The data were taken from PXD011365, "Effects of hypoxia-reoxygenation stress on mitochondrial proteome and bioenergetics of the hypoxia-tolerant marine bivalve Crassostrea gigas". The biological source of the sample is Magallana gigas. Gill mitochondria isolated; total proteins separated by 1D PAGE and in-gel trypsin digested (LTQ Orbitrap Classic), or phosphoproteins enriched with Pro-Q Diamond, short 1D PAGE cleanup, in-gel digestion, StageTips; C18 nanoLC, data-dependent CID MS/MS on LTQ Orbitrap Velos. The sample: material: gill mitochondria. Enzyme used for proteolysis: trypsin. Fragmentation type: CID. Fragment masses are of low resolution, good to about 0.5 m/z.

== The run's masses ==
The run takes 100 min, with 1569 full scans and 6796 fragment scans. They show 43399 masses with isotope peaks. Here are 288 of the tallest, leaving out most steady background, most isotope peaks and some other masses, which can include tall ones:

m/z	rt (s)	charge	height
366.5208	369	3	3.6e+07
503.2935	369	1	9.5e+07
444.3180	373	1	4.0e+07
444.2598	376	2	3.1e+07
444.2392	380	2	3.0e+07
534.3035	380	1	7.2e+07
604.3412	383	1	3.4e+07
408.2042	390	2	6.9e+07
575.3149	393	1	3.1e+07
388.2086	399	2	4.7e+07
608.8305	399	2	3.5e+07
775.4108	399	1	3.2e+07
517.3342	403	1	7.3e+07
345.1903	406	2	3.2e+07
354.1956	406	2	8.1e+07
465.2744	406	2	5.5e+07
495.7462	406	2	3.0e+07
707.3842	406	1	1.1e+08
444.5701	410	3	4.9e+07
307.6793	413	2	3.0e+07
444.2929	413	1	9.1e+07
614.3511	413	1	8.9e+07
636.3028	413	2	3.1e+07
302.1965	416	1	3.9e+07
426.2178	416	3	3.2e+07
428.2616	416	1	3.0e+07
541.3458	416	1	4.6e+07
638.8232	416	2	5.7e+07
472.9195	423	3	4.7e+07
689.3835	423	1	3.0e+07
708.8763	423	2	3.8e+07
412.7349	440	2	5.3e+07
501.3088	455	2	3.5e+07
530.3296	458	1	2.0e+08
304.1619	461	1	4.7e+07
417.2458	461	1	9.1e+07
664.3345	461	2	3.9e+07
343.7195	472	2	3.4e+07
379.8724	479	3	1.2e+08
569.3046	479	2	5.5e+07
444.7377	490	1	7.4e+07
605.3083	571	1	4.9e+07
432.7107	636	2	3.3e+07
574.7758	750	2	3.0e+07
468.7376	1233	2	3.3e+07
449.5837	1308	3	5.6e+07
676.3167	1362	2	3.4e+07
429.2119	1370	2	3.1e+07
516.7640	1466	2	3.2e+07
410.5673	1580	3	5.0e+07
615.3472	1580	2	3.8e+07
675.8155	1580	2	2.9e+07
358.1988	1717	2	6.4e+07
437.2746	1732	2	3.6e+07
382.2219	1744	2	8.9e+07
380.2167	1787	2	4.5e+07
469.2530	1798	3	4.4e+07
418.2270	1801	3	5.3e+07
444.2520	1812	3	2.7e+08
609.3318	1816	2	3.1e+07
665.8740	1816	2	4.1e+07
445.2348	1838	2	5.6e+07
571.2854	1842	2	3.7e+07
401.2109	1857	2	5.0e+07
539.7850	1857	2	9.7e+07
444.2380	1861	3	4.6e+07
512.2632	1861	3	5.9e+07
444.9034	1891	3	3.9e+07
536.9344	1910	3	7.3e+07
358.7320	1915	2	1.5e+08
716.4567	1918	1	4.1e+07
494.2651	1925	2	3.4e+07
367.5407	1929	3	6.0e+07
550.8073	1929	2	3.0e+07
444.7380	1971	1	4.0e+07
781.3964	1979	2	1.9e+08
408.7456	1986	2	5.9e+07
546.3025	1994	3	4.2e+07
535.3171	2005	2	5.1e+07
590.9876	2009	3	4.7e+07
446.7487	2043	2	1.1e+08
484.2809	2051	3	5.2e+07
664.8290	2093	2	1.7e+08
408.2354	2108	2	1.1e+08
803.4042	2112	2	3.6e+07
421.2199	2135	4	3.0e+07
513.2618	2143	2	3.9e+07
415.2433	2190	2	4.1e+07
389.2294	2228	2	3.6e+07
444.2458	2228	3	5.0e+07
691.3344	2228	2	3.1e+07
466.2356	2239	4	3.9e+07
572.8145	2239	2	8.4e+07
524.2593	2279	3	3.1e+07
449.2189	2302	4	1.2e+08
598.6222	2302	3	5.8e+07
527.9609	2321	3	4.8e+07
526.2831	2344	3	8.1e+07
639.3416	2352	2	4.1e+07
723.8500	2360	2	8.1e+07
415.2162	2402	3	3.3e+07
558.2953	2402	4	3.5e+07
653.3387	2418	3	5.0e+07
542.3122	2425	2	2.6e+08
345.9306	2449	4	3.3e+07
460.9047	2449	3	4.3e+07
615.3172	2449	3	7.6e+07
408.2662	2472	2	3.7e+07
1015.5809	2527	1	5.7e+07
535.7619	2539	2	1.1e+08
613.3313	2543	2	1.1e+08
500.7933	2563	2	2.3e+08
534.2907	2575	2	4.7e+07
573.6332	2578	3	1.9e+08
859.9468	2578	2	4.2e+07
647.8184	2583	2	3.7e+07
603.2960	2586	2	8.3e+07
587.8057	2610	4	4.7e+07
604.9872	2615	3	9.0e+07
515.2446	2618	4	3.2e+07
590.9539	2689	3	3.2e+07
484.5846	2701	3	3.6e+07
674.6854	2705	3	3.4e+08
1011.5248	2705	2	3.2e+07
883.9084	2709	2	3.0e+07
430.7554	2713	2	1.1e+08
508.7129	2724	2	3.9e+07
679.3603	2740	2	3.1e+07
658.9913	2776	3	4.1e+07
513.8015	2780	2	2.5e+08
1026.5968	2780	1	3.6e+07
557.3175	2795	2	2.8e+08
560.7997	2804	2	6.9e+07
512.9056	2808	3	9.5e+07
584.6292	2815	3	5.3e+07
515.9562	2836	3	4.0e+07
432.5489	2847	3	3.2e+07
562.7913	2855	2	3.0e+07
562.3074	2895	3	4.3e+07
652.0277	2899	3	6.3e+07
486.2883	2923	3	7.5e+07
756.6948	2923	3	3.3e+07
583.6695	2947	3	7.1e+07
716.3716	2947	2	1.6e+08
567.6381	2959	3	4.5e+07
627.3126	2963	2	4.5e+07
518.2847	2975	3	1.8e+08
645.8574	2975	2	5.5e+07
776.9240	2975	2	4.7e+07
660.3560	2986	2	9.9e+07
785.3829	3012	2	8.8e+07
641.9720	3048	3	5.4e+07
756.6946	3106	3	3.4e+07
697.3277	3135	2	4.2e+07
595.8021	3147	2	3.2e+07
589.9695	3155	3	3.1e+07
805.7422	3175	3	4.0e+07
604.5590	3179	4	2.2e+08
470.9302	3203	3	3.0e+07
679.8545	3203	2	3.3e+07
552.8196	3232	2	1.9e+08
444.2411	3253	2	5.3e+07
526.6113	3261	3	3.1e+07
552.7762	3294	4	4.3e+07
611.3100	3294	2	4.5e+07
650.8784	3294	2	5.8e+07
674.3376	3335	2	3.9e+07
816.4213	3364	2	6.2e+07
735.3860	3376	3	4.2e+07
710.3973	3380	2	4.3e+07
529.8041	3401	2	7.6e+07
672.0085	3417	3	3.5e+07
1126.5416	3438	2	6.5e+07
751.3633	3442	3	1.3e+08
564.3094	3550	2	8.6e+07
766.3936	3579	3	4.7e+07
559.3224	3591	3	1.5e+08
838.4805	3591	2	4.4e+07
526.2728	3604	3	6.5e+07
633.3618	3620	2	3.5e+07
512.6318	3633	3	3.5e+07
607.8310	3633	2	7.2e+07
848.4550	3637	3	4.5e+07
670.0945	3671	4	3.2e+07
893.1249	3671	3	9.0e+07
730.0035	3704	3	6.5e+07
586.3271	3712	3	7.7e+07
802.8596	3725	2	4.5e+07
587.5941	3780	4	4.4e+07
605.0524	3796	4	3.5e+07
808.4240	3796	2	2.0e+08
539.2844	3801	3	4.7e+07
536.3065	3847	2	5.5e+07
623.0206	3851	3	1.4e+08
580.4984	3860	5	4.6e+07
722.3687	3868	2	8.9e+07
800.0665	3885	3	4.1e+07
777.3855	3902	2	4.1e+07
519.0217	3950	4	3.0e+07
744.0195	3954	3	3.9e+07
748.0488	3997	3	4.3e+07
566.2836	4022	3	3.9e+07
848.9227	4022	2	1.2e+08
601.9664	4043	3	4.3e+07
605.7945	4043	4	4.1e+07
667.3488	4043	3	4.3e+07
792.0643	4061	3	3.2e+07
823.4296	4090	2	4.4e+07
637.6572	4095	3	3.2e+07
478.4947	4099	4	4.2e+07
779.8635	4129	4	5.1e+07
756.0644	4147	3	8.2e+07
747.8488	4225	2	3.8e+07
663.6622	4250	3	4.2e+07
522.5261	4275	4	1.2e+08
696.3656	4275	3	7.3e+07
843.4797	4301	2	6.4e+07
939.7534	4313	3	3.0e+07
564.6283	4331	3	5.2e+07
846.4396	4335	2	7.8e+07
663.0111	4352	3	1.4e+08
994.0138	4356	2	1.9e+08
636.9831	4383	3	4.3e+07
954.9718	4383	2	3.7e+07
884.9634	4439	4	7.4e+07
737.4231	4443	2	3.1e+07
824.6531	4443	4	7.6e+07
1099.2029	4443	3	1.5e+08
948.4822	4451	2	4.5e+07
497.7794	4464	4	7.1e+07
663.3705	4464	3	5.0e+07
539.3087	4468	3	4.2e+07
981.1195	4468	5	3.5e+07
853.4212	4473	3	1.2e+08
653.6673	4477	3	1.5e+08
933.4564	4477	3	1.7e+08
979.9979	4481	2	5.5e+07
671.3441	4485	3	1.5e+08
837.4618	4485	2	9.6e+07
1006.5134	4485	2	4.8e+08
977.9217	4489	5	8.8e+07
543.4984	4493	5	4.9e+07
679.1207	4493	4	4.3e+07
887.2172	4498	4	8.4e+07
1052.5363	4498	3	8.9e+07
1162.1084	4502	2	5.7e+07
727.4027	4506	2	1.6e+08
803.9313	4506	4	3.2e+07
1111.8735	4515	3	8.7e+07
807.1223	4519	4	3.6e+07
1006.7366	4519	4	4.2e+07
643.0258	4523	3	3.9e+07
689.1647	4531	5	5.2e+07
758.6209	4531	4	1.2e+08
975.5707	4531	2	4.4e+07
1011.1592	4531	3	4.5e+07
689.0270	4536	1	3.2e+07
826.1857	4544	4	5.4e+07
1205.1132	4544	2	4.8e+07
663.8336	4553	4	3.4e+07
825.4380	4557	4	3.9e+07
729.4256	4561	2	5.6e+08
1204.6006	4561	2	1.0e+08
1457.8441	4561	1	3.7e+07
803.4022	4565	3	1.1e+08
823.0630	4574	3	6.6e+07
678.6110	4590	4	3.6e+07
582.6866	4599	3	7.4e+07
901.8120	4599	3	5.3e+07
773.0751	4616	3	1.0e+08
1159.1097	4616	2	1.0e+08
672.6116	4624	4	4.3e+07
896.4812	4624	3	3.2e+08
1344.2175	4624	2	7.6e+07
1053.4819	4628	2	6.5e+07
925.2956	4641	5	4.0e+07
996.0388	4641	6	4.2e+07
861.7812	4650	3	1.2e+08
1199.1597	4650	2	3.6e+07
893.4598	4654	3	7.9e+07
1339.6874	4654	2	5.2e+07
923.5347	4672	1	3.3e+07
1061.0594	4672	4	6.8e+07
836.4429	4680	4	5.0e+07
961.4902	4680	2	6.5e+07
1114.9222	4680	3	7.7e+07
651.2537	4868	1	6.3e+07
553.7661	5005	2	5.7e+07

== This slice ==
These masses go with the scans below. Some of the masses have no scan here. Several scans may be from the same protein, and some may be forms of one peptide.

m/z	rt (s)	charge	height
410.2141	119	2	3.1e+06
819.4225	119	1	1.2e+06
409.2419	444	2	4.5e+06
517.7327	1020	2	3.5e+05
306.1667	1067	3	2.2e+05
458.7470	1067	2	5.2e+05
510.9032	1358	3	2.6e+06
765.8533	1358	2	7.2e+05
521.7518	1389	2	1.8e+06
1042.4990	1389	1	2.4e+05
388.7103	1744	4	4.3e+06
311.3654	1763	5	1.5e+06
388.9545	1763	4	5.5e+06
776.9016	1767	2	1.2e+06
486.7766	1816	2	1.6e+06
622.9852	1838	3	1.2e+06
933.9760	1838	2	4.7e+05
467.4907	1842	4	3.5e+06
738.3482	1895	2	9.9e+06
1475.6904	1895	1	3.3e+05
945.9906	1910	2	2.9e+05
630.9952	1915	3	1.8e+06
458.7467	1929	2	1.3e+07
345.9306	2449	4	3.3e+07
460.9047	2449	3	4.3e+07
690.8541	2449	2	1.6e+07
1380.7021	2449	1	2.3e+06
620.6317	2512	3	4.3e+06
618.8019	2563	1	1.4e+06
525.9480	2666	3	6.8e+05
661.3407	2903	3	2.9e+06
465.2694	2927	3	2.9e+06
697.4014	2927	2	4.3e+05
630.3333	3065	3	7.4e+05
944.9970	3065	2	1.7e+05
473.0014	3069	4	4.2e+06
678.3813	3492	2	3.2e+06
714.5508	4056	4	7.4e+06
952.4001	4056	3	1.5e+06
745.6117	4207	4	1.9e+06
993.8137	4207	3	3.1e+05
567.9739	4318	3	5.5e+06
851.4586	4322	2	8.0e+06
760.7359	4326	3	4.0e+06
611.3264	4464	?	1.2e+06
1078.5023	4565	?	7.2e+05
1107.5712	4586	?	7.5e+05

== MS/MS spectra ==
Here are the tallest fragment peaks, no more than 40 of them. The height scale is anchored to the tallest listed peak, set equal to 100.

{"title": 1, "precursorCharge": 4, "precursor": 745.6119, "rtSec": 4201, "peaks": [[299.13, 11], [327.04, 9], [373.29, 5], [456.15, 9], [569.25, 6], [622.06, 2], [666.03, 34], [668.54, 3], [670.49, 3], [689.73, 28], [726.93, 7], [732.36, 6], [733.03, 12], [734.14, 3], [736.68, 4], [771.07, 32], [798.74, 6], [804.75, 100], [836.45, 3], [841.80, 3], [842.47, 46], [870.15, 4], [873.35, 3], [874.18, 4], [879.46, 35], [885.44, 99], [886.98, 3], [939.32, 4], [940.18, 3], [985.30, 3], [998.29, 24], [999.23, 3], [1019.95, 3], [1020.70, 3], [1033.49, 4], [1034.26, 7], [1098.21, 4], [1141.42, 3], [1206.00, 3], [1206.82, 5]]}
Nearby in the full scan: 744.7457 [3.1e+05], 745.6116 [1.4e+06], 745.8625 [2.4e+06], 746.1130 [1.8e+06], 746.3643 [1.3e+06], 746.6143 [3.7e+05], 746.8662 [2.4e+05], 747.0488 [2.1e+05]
Marked peaks: y3 +PTR = 373.29, y11++ = 668.54, y16++ = 998.29, y16+++ = 666.03, y17++ +A = 1033.49, y17+++ = 689.73, y18++ +E = 1098.21, y19+++ +D = 771.07, y20++ +T = 1206.00, y20+++ = 804.75, y22+++ +EI = 885.44, b2 +YY = 327.04, b3 +E = 456.15, b4 +I = 569.25, b5 +T = 670.49, b8 +DEA = 985.30, b14++ = 879.46, a2 = 299.13, y21+++ or y7-NH3 = 842.47
Sequence: YYEITDEAPYVHYLSLYQSRDPTR
Est. probability: 0.90

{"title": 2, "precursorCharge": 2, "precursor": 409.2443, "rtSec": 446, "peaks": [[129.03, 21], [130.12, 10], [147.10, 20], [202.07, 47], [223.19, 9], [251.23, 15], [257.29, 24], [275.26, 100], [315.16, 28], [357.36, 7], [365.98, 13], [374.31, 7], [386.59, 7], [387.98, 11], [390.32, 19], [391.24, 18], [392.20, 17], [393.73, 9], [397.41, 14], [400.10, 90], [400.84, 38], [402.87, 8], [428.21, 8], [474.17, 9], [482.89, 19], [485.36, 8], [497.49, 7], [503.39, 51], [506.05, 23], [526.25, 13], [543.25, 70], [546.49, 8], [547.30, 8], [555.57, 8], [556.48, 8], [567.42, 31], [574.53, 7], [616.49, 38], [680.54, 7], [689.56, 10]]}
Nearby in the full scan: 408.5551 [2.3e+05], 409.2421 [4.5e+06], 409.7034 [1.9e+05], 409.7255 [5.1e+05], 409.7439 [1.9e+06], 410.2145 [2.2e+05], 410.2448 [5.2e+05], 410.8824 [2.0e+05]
Marked peaks: y1 +K = 147.10, y2 +K = 275.26, y3 +D = 390.32, y4 +L = 503.39, y5 +I = 616.49, y6++ +N = 365.98, b2 +SN = 202.07, b3 +I = 315.16, b4 +L = 428.21, b5 +D = 543.25, y2-H2O = 257.29, y4-H2O = 485.36, b5-NH3 = 526.25, precursor-H2O++ = 400.10
Sequence: SNILDKK
Est. probability: 0.99

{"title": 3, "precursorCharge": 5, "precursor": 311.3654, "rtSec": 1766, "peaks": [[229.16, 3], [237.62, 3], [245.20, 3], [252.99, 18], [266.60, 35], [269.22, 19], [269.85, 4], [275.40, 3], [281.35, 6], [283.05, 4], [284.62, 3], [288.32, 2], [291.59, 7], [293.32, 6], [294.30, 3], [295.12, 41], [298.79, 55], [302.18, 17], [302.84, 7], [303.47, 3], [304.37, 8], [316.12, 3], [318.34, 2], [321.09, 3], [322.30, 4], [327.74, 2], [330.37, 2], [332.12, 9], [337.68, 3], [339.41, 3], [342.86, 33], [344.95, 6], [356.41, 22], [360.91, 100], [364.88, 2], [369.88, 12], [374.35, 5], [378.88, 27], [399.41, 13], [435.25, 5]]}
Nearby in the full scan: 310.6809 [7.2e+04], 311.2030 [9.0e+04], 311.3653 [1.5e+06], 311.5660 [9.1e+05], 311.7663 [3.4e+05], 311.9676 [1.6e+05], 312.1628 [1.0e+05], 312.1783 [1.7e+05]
Marked peaks: y3 +AKR = 374.35, y4++ +Y = 269.22, y5++ +M(+15.99) = 342.86, y6++ +L = 399.41, y6+++ = 266.60, b2 +LD = 229.16, b6++ = 378.88, b6+++ = 252.99, b6-H2O++ = 369.88
Sequence: LDHKFDLM(+15.99)YAKR
Est. probability: 0.98

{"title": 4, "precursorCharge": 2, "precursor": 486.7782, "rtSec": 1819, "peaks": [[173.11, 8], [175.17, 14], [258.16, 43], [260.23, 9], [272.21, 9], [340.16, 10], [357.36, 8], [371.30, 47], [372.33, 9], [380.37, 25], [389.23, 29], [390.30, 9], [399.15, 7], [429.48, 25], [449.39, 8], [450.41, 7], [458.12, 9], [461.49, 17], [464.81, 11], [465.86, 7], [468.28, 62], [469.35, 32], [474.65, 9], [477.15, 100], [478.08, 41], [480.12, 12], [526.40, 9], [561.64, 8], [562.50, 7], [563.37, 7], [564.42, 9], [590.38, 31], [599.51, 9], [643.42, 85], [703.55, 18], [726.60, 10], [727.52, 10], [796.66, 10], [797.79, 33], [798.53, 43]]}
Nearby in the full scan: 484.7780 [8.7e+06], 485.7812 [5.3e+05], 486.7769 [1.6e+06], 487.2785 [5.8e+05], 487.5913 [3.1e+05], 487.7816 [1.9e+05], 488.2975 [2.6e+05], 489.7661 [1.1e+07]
Marked peaks: y1 +R = 175.17, y3 +SQ = 390.30, y5 +EA = 590.38, y6 +L = 703.55, b8 = 798.53
Sequence: LGVLEASQR
Est. probability: 0.99

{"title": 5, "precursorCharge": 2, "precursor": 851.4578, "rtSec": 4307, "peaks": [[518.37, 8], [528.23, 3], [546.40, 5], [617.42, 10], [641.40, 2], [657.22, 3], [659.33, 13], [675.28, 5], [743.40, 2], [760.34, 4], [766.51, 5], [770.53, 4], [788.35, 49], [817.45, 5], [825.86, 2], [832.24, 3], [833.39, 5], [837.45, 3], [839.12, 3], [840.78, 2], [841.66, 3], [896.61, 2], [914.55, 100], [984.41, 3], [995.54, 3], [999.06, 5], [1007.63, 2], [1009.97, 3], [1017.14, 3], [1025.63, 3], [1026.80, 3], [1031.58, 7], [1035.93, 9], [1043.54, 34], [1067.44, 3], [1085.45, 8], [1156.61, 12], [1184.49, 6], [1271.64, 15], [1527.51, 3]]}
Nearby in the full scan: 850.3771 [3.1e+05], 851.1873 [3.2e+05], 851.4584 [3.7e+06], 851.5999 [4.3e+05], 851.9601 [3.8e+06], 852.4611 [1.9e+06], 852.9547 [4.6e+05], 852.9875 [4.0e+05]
Marked peaks: y5 = 617.42, y7 +TV = 817.45, y8 +P = 914.55, y9 +E = 1043.54, y10 +L = 1156.61, y11 +D = 1271.64, y13++ +FI = 766.51, b5 = 546.40, b6 +L = 659.33, b7 +E = 788.35, b10 +PTV = 1085.45, b11 +V = 1184.49, y8-H2O = 896.61, y9-H2O = 1025.63, b5-H2O = 528.23, b6-H2O = 641.40, b7-H2O = 770.53, b10-H2O = 1067.44, a7 = 760.34, y4 or a5 = 518.37
Sequence: AVFIDLEPTVVDEVR
Est. probability: 0.99

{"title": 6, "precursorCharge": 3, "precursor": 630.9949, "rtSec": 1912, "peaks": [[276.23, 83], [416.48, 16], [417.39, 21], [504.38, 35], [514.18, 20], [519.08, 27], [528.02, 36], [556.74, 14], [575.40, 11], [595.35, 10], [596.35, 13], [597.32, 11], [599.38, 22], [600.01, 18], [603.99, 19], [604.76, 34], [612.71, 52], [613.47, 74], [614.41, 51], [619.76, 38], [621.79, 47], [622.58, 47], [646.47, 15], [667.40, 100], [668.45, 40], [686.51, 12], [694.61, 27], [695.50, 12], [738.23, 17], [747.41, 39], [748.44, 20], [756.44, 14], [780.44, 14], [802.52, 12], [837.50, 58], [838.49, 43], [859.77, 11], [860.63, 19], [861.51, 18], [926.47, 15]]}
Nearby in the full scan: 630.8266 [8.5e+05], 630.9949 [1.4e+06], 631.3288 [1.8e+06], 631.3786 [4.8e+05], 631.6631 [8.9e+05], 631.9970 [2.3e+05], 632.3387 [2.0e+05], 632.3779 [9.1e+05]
Marked peaks: y3 +QNR = 417.39, y4 +S = 504.38, y5 +Y = 667.40, y6 +I = 780.44, y7 +G = 837.50, b10++ = 528.02, b11++ +G = 556.74, b13++ +IY = 694.61, b14++ +S = 738.23, b10-H2O++ = 519.08, b12-H2O++ = 603.99, y5 M+1 = 668.45
Sequence: GLKPENTTNVGIYSQNR
Est. probability: 0.90

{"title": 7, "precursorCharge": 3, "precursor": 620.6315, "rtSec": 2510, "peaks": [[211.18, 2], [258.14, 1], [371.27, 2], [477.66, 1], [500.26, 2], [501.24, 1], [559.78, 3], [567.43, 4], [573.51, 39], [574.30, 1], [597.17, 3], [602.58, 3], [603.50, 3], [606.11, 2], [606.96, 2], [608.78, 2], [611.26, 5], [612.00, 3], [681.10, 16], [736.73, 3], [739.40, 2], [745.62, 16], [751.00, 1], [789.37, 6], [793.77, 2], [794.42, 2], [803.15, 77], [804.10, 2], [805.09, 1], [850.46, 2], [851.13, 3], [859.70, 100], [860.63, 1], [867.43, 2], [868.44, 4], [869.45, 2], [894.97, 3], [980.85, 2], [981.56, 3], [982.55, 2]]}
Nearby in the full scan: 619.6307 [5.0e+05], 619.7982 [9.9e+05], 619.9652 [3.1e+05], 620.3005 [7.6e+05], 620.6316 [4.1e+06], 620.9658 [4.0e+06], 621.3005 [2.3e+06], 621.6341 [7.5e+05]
Marked peaks: y10++ = 559.78, y12++ +IE = 681.10, y13++ +E = 745.62, y14++ +D = 803.15, y15++ +I = 859.70, y15+++ = 573.51, y16++ +A = 894.97, y16+++ = 597.17, b4 = 371.27, b5 +E = 500.26, y15-H2O++ = 850.46
Sequence: AAIDEIEFQNGETHTGK
Est. probability: 0.90

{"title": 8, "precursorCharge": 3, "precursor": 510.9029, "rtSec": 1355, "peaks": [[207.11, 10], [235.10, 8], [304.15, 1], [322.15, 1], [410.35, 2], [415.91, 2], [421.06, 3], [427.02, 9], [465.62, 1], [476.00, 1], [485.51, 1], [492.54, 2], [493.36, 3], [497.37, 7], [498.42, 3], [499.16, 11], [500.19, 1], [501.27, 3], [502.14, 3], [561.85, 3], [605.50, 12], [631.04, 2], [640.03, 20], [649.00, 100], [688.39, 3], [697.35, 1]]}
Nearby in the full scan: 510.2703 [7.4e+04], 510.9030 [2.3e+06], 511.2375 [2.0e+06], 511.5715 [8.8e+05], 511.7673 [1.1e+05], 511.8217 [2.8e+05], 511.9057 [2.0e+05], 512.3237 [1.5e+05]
Marked peaks: y8++ = 497.37, y9++ +E = 561.85, y10++ +S = 605.50, y11++ +S = 649.00, b2 +SF = 235.10, y11-H2O++ = 640.03, y11-H2O+++ = 427.02, a2 = 207.11
Sequence: SFSSEYGNRDNVR
Est. probability: 0.90

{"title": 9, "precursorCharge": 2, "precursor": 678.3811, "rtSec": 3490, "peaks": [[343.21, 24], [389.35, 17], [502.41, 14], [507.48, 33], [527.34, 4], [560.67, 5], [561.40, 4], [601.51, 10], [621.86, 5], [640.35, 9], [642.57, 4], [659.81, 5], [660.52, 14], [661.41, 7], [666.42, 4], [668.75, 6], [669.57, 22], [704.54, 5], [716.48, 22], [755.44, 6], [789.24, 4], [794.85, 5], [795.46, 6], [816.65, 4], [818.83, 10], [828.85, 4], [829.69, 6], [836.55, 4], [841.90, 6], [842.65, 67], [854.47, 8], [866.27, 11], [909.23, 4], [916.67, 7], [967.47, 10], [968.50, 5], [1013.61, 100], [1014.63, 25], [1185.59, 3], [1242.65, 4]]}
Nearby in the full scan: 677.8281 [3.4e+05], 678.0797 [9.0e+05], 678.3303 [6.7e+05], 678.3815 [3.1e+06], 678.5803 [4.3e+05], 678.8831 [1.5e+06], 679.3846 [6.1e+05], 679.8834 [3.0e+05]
Marked peaks: y3 +TIR = 389.35, y4 +I = 502.41, y5 +V = 601.51, y6 +D = 716.48, y7 +L = 829.69, y8 +S = 916.67, y9 +P = 1013.61, y9++ = 507.48, y11 +GD = 1185.59, y12 +G = 1242.65, y12++ = 621.86, b4 = 343.21, b6 +PS = 527.34, b7 +L = 640.35, b8 +D = 755.44, b9 +V = 854.47, b10 +I = 967.47, b9-H2O = 836.55, precursor-H2O++ = 669.57, b10 M+1 = 968.50, y9 M+1 = 1014.63
Sequence: IGGDPSLDVITIR
Est. probability: 0.99

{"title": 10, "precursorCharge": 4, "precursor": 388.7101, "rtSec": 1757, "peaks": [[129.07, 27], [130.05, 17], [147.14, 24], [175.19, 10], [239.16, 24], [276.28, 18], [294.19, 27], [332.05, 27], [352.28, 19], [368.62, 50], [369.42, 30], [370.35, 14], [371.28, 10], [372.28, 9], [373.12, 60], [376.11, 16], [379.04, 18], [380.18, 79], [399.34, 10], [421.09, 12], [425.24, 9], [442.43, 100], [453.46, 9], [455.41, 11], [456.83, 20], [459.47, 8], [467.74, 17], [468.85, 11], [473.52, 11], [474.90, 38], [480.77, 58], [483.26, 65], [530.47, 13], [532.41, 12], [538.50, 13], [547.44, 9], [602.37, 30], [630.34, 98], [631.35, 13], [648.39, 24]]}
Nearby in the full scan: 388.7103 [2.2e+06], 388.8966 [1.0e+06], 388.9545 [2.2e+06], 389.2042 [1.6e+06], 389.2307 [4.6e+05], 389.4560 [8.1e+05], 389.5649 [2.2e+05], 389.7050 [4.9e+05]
Marked peaks: y1 +K = 147.14, y2 +M(+15.99) = 294.19, b5 = 648.39, y1-H2O = 129.07
Sequence: (+42.01)-SILEYNGAAIIAM(+15.99)K
Est. probability: 0.55

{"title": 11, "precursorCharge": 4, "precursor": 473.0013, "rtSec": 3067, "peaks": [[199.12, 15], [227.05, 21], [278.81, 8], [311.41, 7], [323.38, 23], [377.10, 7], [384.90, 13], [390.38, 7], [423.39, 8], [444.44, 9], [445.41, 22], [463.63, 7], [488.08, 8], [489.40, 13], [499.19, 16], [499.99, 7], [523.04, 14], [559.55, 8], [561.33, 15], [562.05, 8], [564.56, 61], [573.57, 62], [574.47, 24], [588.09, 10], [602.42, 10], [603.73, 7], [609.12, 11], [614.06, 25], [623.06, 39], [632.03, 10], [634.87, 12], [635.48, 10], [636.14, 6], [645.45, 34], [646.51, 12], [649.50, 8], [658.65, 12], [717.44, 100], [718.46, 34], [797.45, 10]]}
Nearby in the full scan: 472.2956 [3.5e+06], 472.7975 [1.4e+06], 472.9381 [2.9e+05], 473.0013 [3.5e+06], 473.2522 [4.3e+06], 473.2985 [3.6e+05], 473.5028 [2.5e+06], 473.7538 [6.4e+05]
Marked peaks: y8++ = 488.08, y11++ +KAA = 623.06, y12++ +A = 658.65, b6 = 645.45, y11-H2O++ = 614.06, y12-H2O++ = 649.50, b6 M+1 = 646.51
Sequence: EALIM(+15.99)AKAAEDLRNEAK
Est. probability: 0.90

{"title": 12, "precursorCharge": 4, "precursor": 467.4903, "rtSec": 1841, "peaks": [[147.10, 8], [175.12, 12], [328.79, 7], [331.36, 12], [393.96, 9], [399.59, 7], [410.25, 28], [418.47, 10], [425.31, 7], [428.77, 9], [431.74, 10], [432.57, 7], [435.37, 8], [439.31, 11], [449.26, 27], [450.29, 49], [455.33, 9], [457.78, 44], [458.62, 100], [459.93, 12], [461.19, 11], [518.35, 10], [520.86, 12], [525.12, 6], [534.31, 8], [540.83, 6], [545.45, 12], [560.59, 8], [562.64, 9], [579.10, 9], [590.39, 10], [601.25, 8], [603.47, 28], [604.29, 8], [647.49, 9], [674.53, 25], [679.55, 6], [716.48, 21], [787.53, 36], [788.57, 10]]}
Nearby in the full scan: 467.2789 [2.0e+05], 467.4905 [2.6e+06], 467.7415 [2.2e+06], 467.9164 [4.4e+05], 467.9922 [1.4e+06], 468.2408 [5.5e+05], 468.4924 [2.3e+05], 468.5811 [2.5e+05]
Marked peaks: y1 +R = 175.12, y7 = 787.53, y8++ +E = 458.62, y10++ +RQ = 601.25, b9++ = 540.83, b10++ +V = 590.39, b11+++ +L = 431.74, b4-NH3 = 449.26, y7 M+1 = 788.57
Sequence: LNTHSNRQEVLDAVDR
Est. probability: 0.95

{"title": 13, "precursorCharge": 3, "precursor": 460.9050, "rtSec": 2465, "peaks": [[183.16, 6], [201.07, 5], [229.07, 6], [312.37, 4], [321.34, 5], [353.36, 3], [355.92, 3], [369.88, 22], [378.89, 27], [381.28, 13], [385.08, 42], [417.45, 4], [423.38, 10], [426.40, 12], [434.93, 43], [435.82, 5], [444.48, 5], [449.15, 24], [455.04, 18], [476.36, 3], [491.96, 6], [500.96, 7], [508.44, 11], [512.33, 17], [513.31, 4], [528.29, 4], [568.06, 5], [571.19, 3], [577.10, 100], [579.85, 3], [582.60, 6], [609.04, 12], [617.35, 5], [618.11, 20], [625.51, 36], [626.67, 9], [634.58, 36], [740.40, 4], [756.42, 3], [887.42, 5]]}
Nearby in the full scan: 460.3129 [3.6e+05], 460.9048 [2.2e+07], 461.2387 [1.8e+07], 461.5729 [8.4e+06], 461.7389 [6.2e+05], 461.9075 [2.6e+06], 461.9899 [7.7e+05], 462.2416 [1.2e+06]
Marked peaks: y3 +YAK = 381.28, y4 +M = 512.33, y5 +L = 625.51, y6 +D = 740.40, y7 +F = 887.42, y7++ = 444.48, y8++ +K = 508.44, y9++ +H = 577.10, y9+++ = 385.08, y10++ +D = 634.58, y10+++ = 423.38, b2 +LD = 229.07, b5++ +HKF = 321.34, b6 +D = 756.42, b6++ = 378.89, b8++ +LM = 500.96, b9++ +Y = 582.60, b10++ +A = 618.11, b4-H2O = 476.36, b5-H2O++ = 312.37, b6-H2O++ = 369.88, b7-H2O++ = 426.40, b10-H2O++ = 609.04, precursor-H2O+++ = 455.04, y4 M+1 = 513.31, y5 M+1 = 626.67
Sequence: LDHKFDLMYAK
Est. probability: 0.99

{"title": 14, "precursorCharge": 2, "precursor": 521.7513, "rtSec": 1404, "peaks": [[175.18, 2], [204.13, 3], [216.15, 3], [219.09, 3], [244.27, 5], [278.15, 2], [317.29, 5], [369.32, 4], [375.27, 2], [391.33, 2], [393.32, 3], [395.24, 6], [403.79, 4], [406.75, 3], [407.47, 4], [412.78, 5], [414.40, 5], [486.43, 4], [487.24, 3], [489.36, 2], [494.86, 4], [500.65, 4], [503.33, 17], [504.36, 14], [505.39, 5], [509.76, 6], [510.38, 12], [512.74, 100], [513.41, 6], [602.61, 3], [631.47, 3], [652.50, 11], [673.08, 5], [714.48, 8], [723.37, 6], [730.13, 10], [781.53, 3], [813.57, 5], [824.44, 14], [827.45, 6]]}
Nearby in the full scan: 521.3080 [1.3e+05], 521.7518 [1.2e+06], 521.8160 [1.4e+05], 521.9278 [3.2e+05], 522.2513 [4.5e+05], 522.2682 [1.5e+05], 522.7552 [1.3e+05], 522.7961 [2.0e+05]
Marked peaks: y1 +R = 175.18, y3 +GY = 395.24, y5 +QE = 652.50, y6 +A = 723.37, y7 +T = 824.44, y7++ = 412.78, b2 +AF = 219.09, b4 +TA = 391.33, precursor-H2O++ = 512.74
Sequence: AFTAQEGYR
Est. probability: 0.99

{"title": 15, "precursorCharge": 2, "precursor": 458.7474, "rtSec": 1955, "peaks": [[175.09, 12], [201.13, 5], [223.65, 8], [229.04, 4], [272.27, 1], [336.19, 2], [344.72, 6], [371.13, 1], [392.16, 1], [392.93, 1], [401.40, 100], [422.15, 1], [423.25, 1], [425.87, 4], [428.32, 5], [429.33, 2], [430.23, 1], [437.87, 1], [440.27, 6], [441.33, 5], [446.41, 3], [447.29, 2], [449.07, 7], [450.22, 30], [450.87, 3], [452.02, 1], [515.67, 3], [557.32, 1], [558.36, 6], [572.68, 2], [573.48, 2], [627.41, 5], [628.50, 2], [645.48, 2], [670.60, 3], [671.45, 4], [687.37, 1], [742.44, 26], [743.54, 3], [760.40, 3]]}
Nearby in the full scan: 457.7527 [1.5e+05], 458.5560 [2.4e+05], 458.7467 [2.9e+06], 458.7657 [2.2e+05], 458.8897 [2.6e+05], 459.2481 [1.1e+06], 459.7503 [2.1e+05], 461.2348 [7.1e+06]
Marked peaks: y1 +R = 175.09, b6 = 742.44, y5-H2O = 627.41, y3 or b3 = 401.40, precursor-H2O++ = 450.22, b6 M+1 = 743.54
Sequence: DREDLIR
Est. probability: 0.25
Competing matches: DLKANEAR (0.15)

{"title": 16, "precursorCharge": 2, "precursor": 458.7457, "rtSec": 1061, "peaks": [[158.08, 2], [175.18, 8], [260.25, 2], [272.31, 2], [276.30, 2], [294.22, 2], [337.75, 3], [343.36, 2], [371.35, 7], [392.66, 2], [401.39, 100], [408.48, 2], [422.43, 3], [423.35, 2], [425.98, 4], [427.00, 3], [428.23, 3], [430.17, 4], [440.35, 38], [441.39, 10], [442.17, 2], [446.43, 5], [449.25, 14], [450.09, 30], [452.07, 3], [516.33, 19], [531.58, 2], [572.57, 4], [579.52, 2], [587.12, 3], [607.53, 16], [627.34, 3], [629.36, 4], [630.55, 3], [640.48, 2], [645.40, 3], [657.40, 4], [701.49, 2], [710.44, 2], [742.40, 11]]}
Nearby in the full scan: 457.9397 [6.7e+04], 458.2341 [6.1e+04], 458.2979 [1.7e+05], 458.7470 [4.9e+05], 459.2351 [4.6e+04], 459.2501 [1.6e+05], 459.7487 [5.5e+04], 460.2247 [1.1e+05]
Marked peaks: y1 +R = 175.18, y3 +LI = 401.39, y4 +D = 516.33, y5 +E = 645.40, b5 = 629.36, b6 +I = 742.40, y5-H2O = 627.34, precursor-H2O++ = 450.09
Sequence: DREDLIR
Est. probability: 0.90

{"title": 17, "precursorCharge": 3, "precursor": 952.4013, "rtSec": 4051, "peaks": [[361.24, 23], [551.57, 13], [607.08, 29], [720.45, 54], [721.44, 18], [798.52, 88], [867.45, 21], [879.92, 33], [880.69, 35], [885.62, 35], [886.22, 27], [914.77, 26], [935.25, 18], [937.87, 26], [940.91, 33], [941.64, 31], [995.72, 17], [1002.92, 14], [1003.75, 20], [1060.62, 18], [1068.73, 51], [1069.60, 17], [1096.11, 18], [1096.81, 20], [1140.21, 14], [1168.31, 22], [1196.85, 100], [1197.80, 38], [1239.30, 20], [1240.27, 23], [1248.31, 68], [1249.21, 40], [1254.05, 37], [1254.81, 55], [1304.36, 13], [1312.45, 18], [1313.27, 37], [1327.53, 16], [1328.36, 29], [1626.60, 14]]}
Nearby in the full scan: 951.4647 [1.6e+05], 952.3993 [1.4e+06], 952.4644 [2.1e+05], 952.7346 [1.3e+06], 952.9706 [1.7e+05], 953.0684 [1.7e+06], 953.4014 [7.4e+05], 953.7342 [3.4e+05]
Marked peaks: y3 +EGR = 361.24, y6 +PFD = 720.45, y7 +F = 867.45, y9++ +PH = 551.57, y14++ = 879.92, y15++ +D = 937.87, y16++ +M = 1002.92, y17++ +W = 1096.11, y19++ +GS = 1168.31, y20++ +G = 1196.85, y21++ +D = 1254.05, y22+++ +F = 885.62, y23+++ +S = 914.77, b14 = 1626.60, b18++ = 1068.73, b21++ +PFD = 1248.31, b22++ +E = 1312.45, b21-H2O++ = 1239.30, y22++ or y11-NH3 = 1327.53, y6 M+1 = 721.44
Sequence: NSFDGGSWMDEERDQPHFPFDEGR
Est. probability: 0.99

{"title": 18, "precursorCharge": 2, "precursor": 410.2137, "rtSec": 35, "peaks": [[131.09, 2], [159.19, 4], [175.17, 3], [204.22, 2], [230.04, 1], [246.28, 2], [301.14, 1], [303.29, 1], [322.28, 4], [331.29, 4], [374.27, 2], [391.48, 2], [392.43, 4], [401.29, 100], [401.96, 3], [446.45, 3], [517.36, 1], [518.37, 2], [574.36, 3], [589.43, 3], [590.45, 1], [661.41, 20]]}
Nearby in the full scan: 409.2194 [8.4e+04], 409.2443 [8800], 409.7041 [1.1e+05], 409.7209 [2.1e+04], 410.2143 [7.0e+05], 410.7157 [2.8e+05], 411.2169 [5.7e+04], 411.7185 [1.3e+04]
Marked peaks: y2 +GK = 204.22, y3 +V = 303.29, b5 = 517.36, a4 = 374.27, precursor-H2O++ = 401.29
Sequence: KDGTDVGK
Est. probability: 0.95

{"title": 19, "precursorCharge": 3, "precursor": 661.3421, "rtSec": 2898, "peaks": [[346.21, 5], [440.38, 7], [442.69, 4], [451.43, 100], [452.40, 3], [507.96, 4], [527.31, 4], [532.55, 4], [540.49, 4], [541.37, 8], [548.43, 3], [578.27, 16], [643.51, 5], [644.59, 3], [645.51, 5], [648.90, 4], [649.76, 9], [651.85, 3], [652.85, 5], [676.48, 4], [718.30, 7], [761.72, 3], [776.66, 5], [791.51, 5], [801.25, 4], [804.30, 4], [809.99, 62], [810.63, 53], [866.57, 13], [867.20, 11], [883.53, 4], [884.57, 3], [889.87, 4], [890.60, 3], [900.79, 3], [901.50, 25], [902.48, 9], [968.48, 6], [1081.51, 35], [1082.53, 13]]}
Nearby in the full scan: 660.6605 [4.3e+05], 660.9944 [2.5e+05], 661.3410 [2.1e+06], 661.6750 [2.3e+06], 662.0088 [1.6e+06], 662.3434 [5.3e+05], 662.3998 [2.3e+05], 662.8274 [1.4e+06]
Marked peaks: y5 = 548.43, y6 +Q = 676.48, y7 +Q = 804.30, y8 +P = 901.50, y8++ = 451.43, y14++ = 809.99, y15++ +L = 866.57, y15+++ = 578.27, b8 = 968.48, b9 +I = 1081.51, b9++ = 541.37, b15++ = 889.87, b3-H2O = 346.21, y8 M+1 = 902.48, b9 M+1 = 1082.53
Sequence: YSLPYKSEIPQQMNVGK
Est. probability: 0.99

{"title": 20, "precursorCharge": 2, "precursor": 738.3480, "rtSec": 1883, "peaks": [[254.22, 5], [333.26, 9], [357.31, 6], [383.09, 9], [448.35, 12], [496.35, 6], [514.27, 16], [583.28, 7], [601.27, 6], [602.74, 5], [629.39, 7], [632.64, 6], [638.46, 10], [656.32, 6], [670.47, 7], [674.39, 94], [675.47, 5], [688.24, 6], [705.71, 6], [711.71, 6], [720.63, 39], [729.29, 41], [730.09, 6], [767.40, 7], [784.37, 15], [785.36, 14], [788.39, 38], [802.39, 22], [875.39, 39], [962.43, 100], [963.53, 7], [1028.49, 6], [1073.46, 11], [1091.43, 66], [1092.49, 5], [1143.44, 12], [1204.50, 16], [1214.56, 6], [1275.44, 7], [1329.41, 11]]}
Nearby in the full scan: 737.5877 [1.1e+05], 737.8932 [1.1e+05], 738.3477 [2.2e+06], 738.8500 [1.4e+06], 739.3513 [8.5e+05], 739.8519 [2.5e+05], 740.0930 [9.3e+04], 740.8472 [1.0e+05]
Marked peaks: y3 +ADK = 333.26, y4 +D = 448.35, y6 +PE = 674.39, y7 +N = 788.39, y8 +S = 875.39, y9 +S = 962.43, y10 +E = 1091.43, y11 +L = 1204.50, y11++ = 602.74, y12 +A = 1275.44, y12++ = 638.46, b5 = 514.27, b6 +S = 601.27, b7 +S = 688.24, b8 +N = 802.39, b10 +PE = 1028.49, b11 +D = 1143.44, b12 +A = 1214.56, b13 +D = 1329.41, y6-H2O = 656.32, y10-H2O = 1073.46, y12-H2O++ = 629.39, b3-H2O = 254.22, b5-H2O = 496.35, b6-H2O = 583.28, b7-H2O = 670.47, b8-H2O = 784.37, a4 = 357.31, precursor-H2O++ = 729.29, y6 M+1 = 675.47, y9 M+1 = 963.53, y10 M+1 = 1092.49
Sequence: LSALESSNPEDADK
Est. probability: 0.99

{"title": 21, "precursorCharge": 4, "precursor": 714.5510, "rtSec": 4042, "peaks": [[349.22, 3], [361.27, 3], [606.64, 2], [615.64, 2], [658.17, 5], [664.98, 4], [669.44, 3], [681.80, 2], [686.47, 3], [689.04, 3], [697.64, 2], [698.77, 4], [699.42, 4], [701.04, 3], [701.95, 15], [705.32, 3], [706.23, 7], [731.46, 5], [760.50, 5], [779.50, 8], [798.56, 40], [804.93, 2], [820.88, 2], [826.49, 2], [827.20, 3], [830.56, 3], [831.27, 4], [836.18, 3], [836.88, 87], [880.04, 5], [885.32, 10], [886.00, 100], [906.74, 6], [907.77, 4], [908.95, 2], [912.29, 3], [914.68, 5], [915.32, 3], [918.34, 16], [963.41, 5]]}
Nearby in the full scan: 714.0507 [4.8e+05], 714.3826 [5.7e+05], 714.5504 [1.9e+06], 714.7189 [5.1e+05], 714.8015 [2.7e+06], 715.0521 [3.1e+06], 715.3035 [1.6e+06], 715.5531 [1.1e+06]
Marked peaks: y3 +EGR = 361.27, y22+++ = 885.32, b3 +NSF = 349.22, b16-NH3++ = 918.34
Sequence: NSFDGGSWMDEERDQPHFPFDEGR
Est. probability: 0.90

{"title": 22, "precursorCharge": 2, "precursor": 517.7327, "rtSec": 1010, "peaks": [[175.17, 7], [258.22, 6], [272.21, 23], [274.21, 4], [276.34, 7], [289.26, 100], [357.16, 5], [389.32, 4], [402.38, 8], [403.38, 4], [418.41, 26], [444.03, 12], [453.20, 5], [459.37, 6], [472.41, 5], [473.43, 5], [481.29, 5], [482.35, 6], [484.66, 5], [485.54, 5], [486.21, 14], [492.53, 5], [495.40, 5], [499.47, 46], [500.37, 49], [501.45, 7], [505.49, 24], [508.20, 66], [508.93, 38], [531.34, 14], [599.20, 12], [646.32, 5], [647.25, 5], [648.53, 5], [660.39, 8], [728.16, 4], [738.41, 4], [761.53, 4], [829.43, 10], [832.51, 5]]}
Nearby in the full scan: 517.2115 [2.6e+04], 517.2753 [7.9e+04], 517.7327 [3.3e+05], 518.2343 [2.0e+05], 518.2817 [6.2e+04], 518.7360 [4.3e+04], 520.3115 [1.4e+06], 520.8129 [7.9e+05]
Marked peaks: -
Sequence: unidentified

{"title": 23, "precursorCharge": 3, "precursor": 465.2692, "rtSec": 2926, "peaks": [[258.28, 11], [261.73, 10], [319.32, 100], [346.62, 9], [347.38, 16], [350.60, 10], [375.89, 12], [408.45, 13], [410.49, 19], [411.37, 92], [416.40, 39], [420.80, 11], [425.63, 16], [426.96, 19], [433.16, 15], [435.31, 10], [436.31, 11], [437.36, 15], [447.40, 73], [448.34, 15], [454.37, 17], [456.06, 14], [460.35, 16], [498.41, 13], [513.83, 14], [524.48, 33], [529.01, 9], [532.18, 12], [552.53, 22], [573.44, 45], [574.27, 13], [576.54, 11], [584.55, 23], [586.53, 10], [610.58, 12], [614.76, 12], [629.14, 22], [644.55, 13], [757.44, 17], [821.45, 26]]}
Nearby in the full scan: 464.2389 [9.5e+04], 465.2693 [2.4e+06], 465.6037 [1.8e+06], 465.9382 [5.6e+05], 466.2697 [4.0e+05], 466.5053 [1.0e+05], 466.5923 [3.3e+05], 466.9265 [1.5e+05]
Marked peaks: y3 +TAR = 347.38, y4 +L = 460.35, y5 +L = 573.44, y6 +A = 644.55, y7 +I = 757.44, y11++ = 629.14, b4++ = 261.73, b5++ +D = 319.32, b6++ +I = 375.89, b7 +A = 821.45, b7++ = 411.37, b9++ +LL = 524.48, b11++ +TA = 610.58, y5 M+1 = 574.27
Sequence: HLRDDIALLTAR
Est. probability: 0.99

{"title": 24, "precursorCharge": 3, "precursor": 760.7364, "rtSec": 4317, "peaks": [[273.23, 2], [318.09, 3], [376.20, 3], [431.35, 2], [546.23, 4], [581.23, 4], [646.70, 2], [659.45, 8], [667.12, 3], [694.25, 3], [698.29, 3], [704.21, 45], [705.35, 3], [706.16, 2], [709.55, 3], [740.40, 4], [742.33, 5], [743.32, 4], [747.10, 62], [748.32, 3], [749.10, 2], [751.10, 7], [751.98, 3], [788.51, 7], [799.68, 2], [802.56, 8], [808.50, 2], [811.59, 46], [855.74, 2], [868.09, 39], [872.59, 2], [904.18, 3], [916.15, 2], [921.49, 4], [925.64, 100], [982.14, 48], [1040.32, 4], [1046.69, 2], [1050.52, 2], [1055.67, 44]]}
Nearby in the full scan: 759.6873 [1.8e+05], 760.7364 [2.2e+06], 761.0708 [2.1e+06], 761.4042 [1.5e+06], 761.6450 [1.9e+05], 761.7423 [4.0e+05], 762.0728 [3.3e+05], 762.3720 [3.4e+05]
Relative to scan 5, this peptide measures about 578.29 Da heavier. Shared peaks include scan 5's b5, b6 and b7. Shifted by that mass, divided by the ion's charge: that scan's y13++ to 1055.67 (y18++ here).
Marked peaks: y13++ = 747.10, y14++ +E = 811.59, y15++ +L = 868.09, y16++ +D = 925.64, y17++ +I = 982.14, y18++ +F = 1055.67, y18+++ = 704.21, b3 +AVF = 318.09, b4 +I = 431.35, b5 +D = 546.23, b6 +L = 659.45, b7 +E = 788.51, b17++ = 921.49, y14-H2O++ = 802.56
Sequence: AVFIDLEPTVVDEVRTGTYR
Est. probability: 0.90

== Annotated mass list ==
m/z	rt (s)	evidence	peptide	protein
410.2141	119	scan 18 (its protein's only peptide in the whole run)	KDGTDVGK	Alpha/beta hydrolase fold-3 domain-containing protein (A0A8W8K6I7) (rests on one peptide)
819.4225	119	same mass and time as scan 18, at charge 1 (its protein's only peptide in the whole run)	KDGTDVGK	Alpha/beta hydrolase fold-3 domain-containing protein (A0A8W8K6I7) (rests on one peptide)
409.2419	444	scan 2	SNILDKK	Coronin (A0A8W8KCS6)
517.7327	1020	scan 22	unlabelled	-
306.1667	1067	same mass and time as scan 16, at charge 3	DREDLIR	T-complex protein 1 subunit epsilon (A0A8W8MZP4)
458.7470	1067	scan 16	DREDLIR	T-complex protein 1 subunit epsilon (A0A8W8MZP4)
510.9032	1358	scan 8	SFSSEYGNRDNVR	VWFA domain-containing protein (A0A8W8ITY3)
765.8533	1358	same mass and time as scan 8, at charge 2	SFSSEYGNRDNVR	VWFA domain-containing protein (A0A8W8ITY3)
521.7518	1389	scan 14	AFTAQEGYR	VWFA domain-containing protein (A0A8W8ITY3)
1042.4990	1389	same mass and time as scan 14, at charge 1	AFTAQEGYR	VWFA domain-containing protein (A0A8W8ITY3)
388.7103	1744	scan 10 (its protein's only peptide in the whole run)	(+42.01)-SILEYNGAAIIAM(+15.99)K (uncertain)	Proteasome subunit beta (A0A8W8MB27), if the peptide is right (rests on one peptide)
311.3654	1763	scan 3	LDHKFDLM(+15.99)YAKR	Tubulin alpha chain (A0A8W8IMA0)
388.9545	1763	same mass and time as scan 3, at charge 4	LDHKFDLM(+15.99)YAKR	Tubulin alpha chain (A0A8W8IMA0)
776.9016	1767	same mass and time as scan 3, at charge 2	LDHKFDLM(+15.99)YAKR	Tubulin alpha chain (A0A8W8IMA0)
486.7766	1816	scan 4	LGVLEASQR	Phosphatidylinositol-3-phosphatase SAC1 (K1QAG7)
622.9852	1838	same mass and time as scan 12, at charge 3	LNTHSNRQEVLDAVDR	VWFA domain-containing protein (A0A8W8ITY3)
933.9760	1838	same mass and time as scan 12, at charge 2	LNTHSNRQEVLDAVDR	VWFA domain-containing protein (A0A8W8ITY3)
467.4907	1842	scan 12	LNTHSNRQEVLDAVDR	VWFA domain-containing protein (A0A8W8ITY3)
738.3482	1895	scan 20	LSALESSNPEDADK	Coronin (A0A8W8KCS6)
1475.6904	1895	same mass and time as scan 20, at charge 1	LSALESSNPEDADK	Coronin (A0A8W8KCS6)
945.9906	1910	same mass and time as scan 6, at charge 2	GLKPENTTNVGIYSQNR	Long-chain-fatty-acid--CoA ligase (K1PUL2)
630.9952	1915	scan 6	GLKPENTTNVGIYSQNR	Long-chain-fatty-acid--CoA ligase (K1PUL2)
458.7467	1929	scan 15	DREDLIR (only a guess)	T-complex protein 1 subunit epsilon (A0A8W8MZP4), if the peptide is right
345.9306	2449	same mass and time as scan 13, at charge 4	LDHKFDLMYAK	Tubulin alpha chain (A0A8W8IMA0)
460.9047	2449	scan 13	LDHKFDLMYAK	Tubulin alpha chain (A0A8W8IMA0)
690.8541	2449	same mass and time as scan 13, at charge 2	LDHKFDLMYAK	Tubulin alpha chain (A0A8W8IMA0)
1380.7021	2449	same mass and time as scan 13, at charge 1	LDHKFDLMYAK	Tubulin alpha chain (A0A8W8IMA0)
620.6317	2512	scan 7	AAIDEIEFQNGETHTGK	VWFA domain-containing protein (A0A8W8ITY3)
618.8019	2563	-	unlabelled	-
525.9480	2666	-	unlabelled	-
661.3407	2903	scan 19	YSLPYKSEIPQQMNVGK	Galectin domain-containing protein (A0A8W8I6M7)
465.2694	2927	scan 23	HLRDDIALLTAR	Mitochondria-eating protein (K1QSE6)
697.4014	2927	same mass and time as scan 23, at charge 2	HLRDDIALLTAR	Mitochondria-eating protein (K1QSE6)
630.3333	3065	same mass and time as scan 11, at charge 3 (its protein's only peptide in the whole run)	EALIM(+15.99)AKAAEDLRNEAK	Troponin I (A0A8W8N7X0) (rests on one peptide)
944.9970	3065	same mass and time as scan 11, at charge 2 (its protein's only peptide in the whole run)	EALIM(+15.99)AKAAEDLRNEAK	Troponin I (A0A8W8N7X0) (rests on one peptide)
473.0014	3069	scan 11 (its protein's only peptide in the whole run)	EALIM(+15.99)AKAAEDLRNEAK	Troponin I (A0A8W8N7X0) (rests on one peptide)
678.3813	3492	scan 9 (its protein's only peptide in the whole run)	IGGDPSLDVITIR	Protocadherin Fat 4 (K1QB61) (rests on one peptide)
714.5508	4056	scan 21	NSFDGGSWMDEERDQPHFPFDEGR	Galectin domain-containing protein (A0A8W8I6M7)
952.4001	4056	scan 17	NSFDGGSWMDEERDQPHFPFDEGR	Galectin domain-containing protein (A0A8W8I6M7)
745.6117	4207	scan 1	YYEITDEAPYVHYLSLYQSRDPTR	Coronin (A0A8W8KCS6)
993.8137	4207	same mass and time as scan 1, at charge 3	YYEITDEAPYVHYLSLYQSRDPTR	Coronin (A0A8W8KCS6)
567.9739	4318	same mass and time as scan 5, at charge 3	AVFIDLEPTVVDEVR	a variant or close relative of Tubulin alpha chain (A0A8W8IMA0)
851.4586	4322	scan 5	AVFIDLEPTVVDEVR	a variant or close relative of Tubulin alpha chain (A0A8W8IMA0)
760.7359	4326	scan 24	AVFIDLEPTVVDEVRTGTYR	a variant or close relative of Tubulin alpha chain (A0A8W8IMA0)
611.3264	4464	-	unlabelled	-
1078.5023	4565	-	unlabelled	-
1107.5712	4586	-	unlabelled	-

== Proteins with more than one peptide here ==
- Scans 1, 2 and 20: 3 peptides of Coronin (A0A8W8KCS6, Magallana gigas). These scans cover residues 293-316, 410-416 and 492-505 of its 505 residues.
- Scans 3, 5, 13 and 24: 4 peptides of Tubulin alpha chain (A0A8W8IMA0, Magallana gigas) or of its close relatives.
- Scans 7, 8, 12 and 14: 4 peptides of VWFA domain-containing protein (A0A8W8ITY3, Magallana gigas). These scans cover residues 126-141, 335-351, 360-368 and 547-559 of its 636 residues.
- Scans 17, 19 and 21: 2 peptides of Galectin domain-containing protein (A0A8W8I6M7, Magallana gigas). These scans cover residues 70-93 and 147-163 of its 555 residues.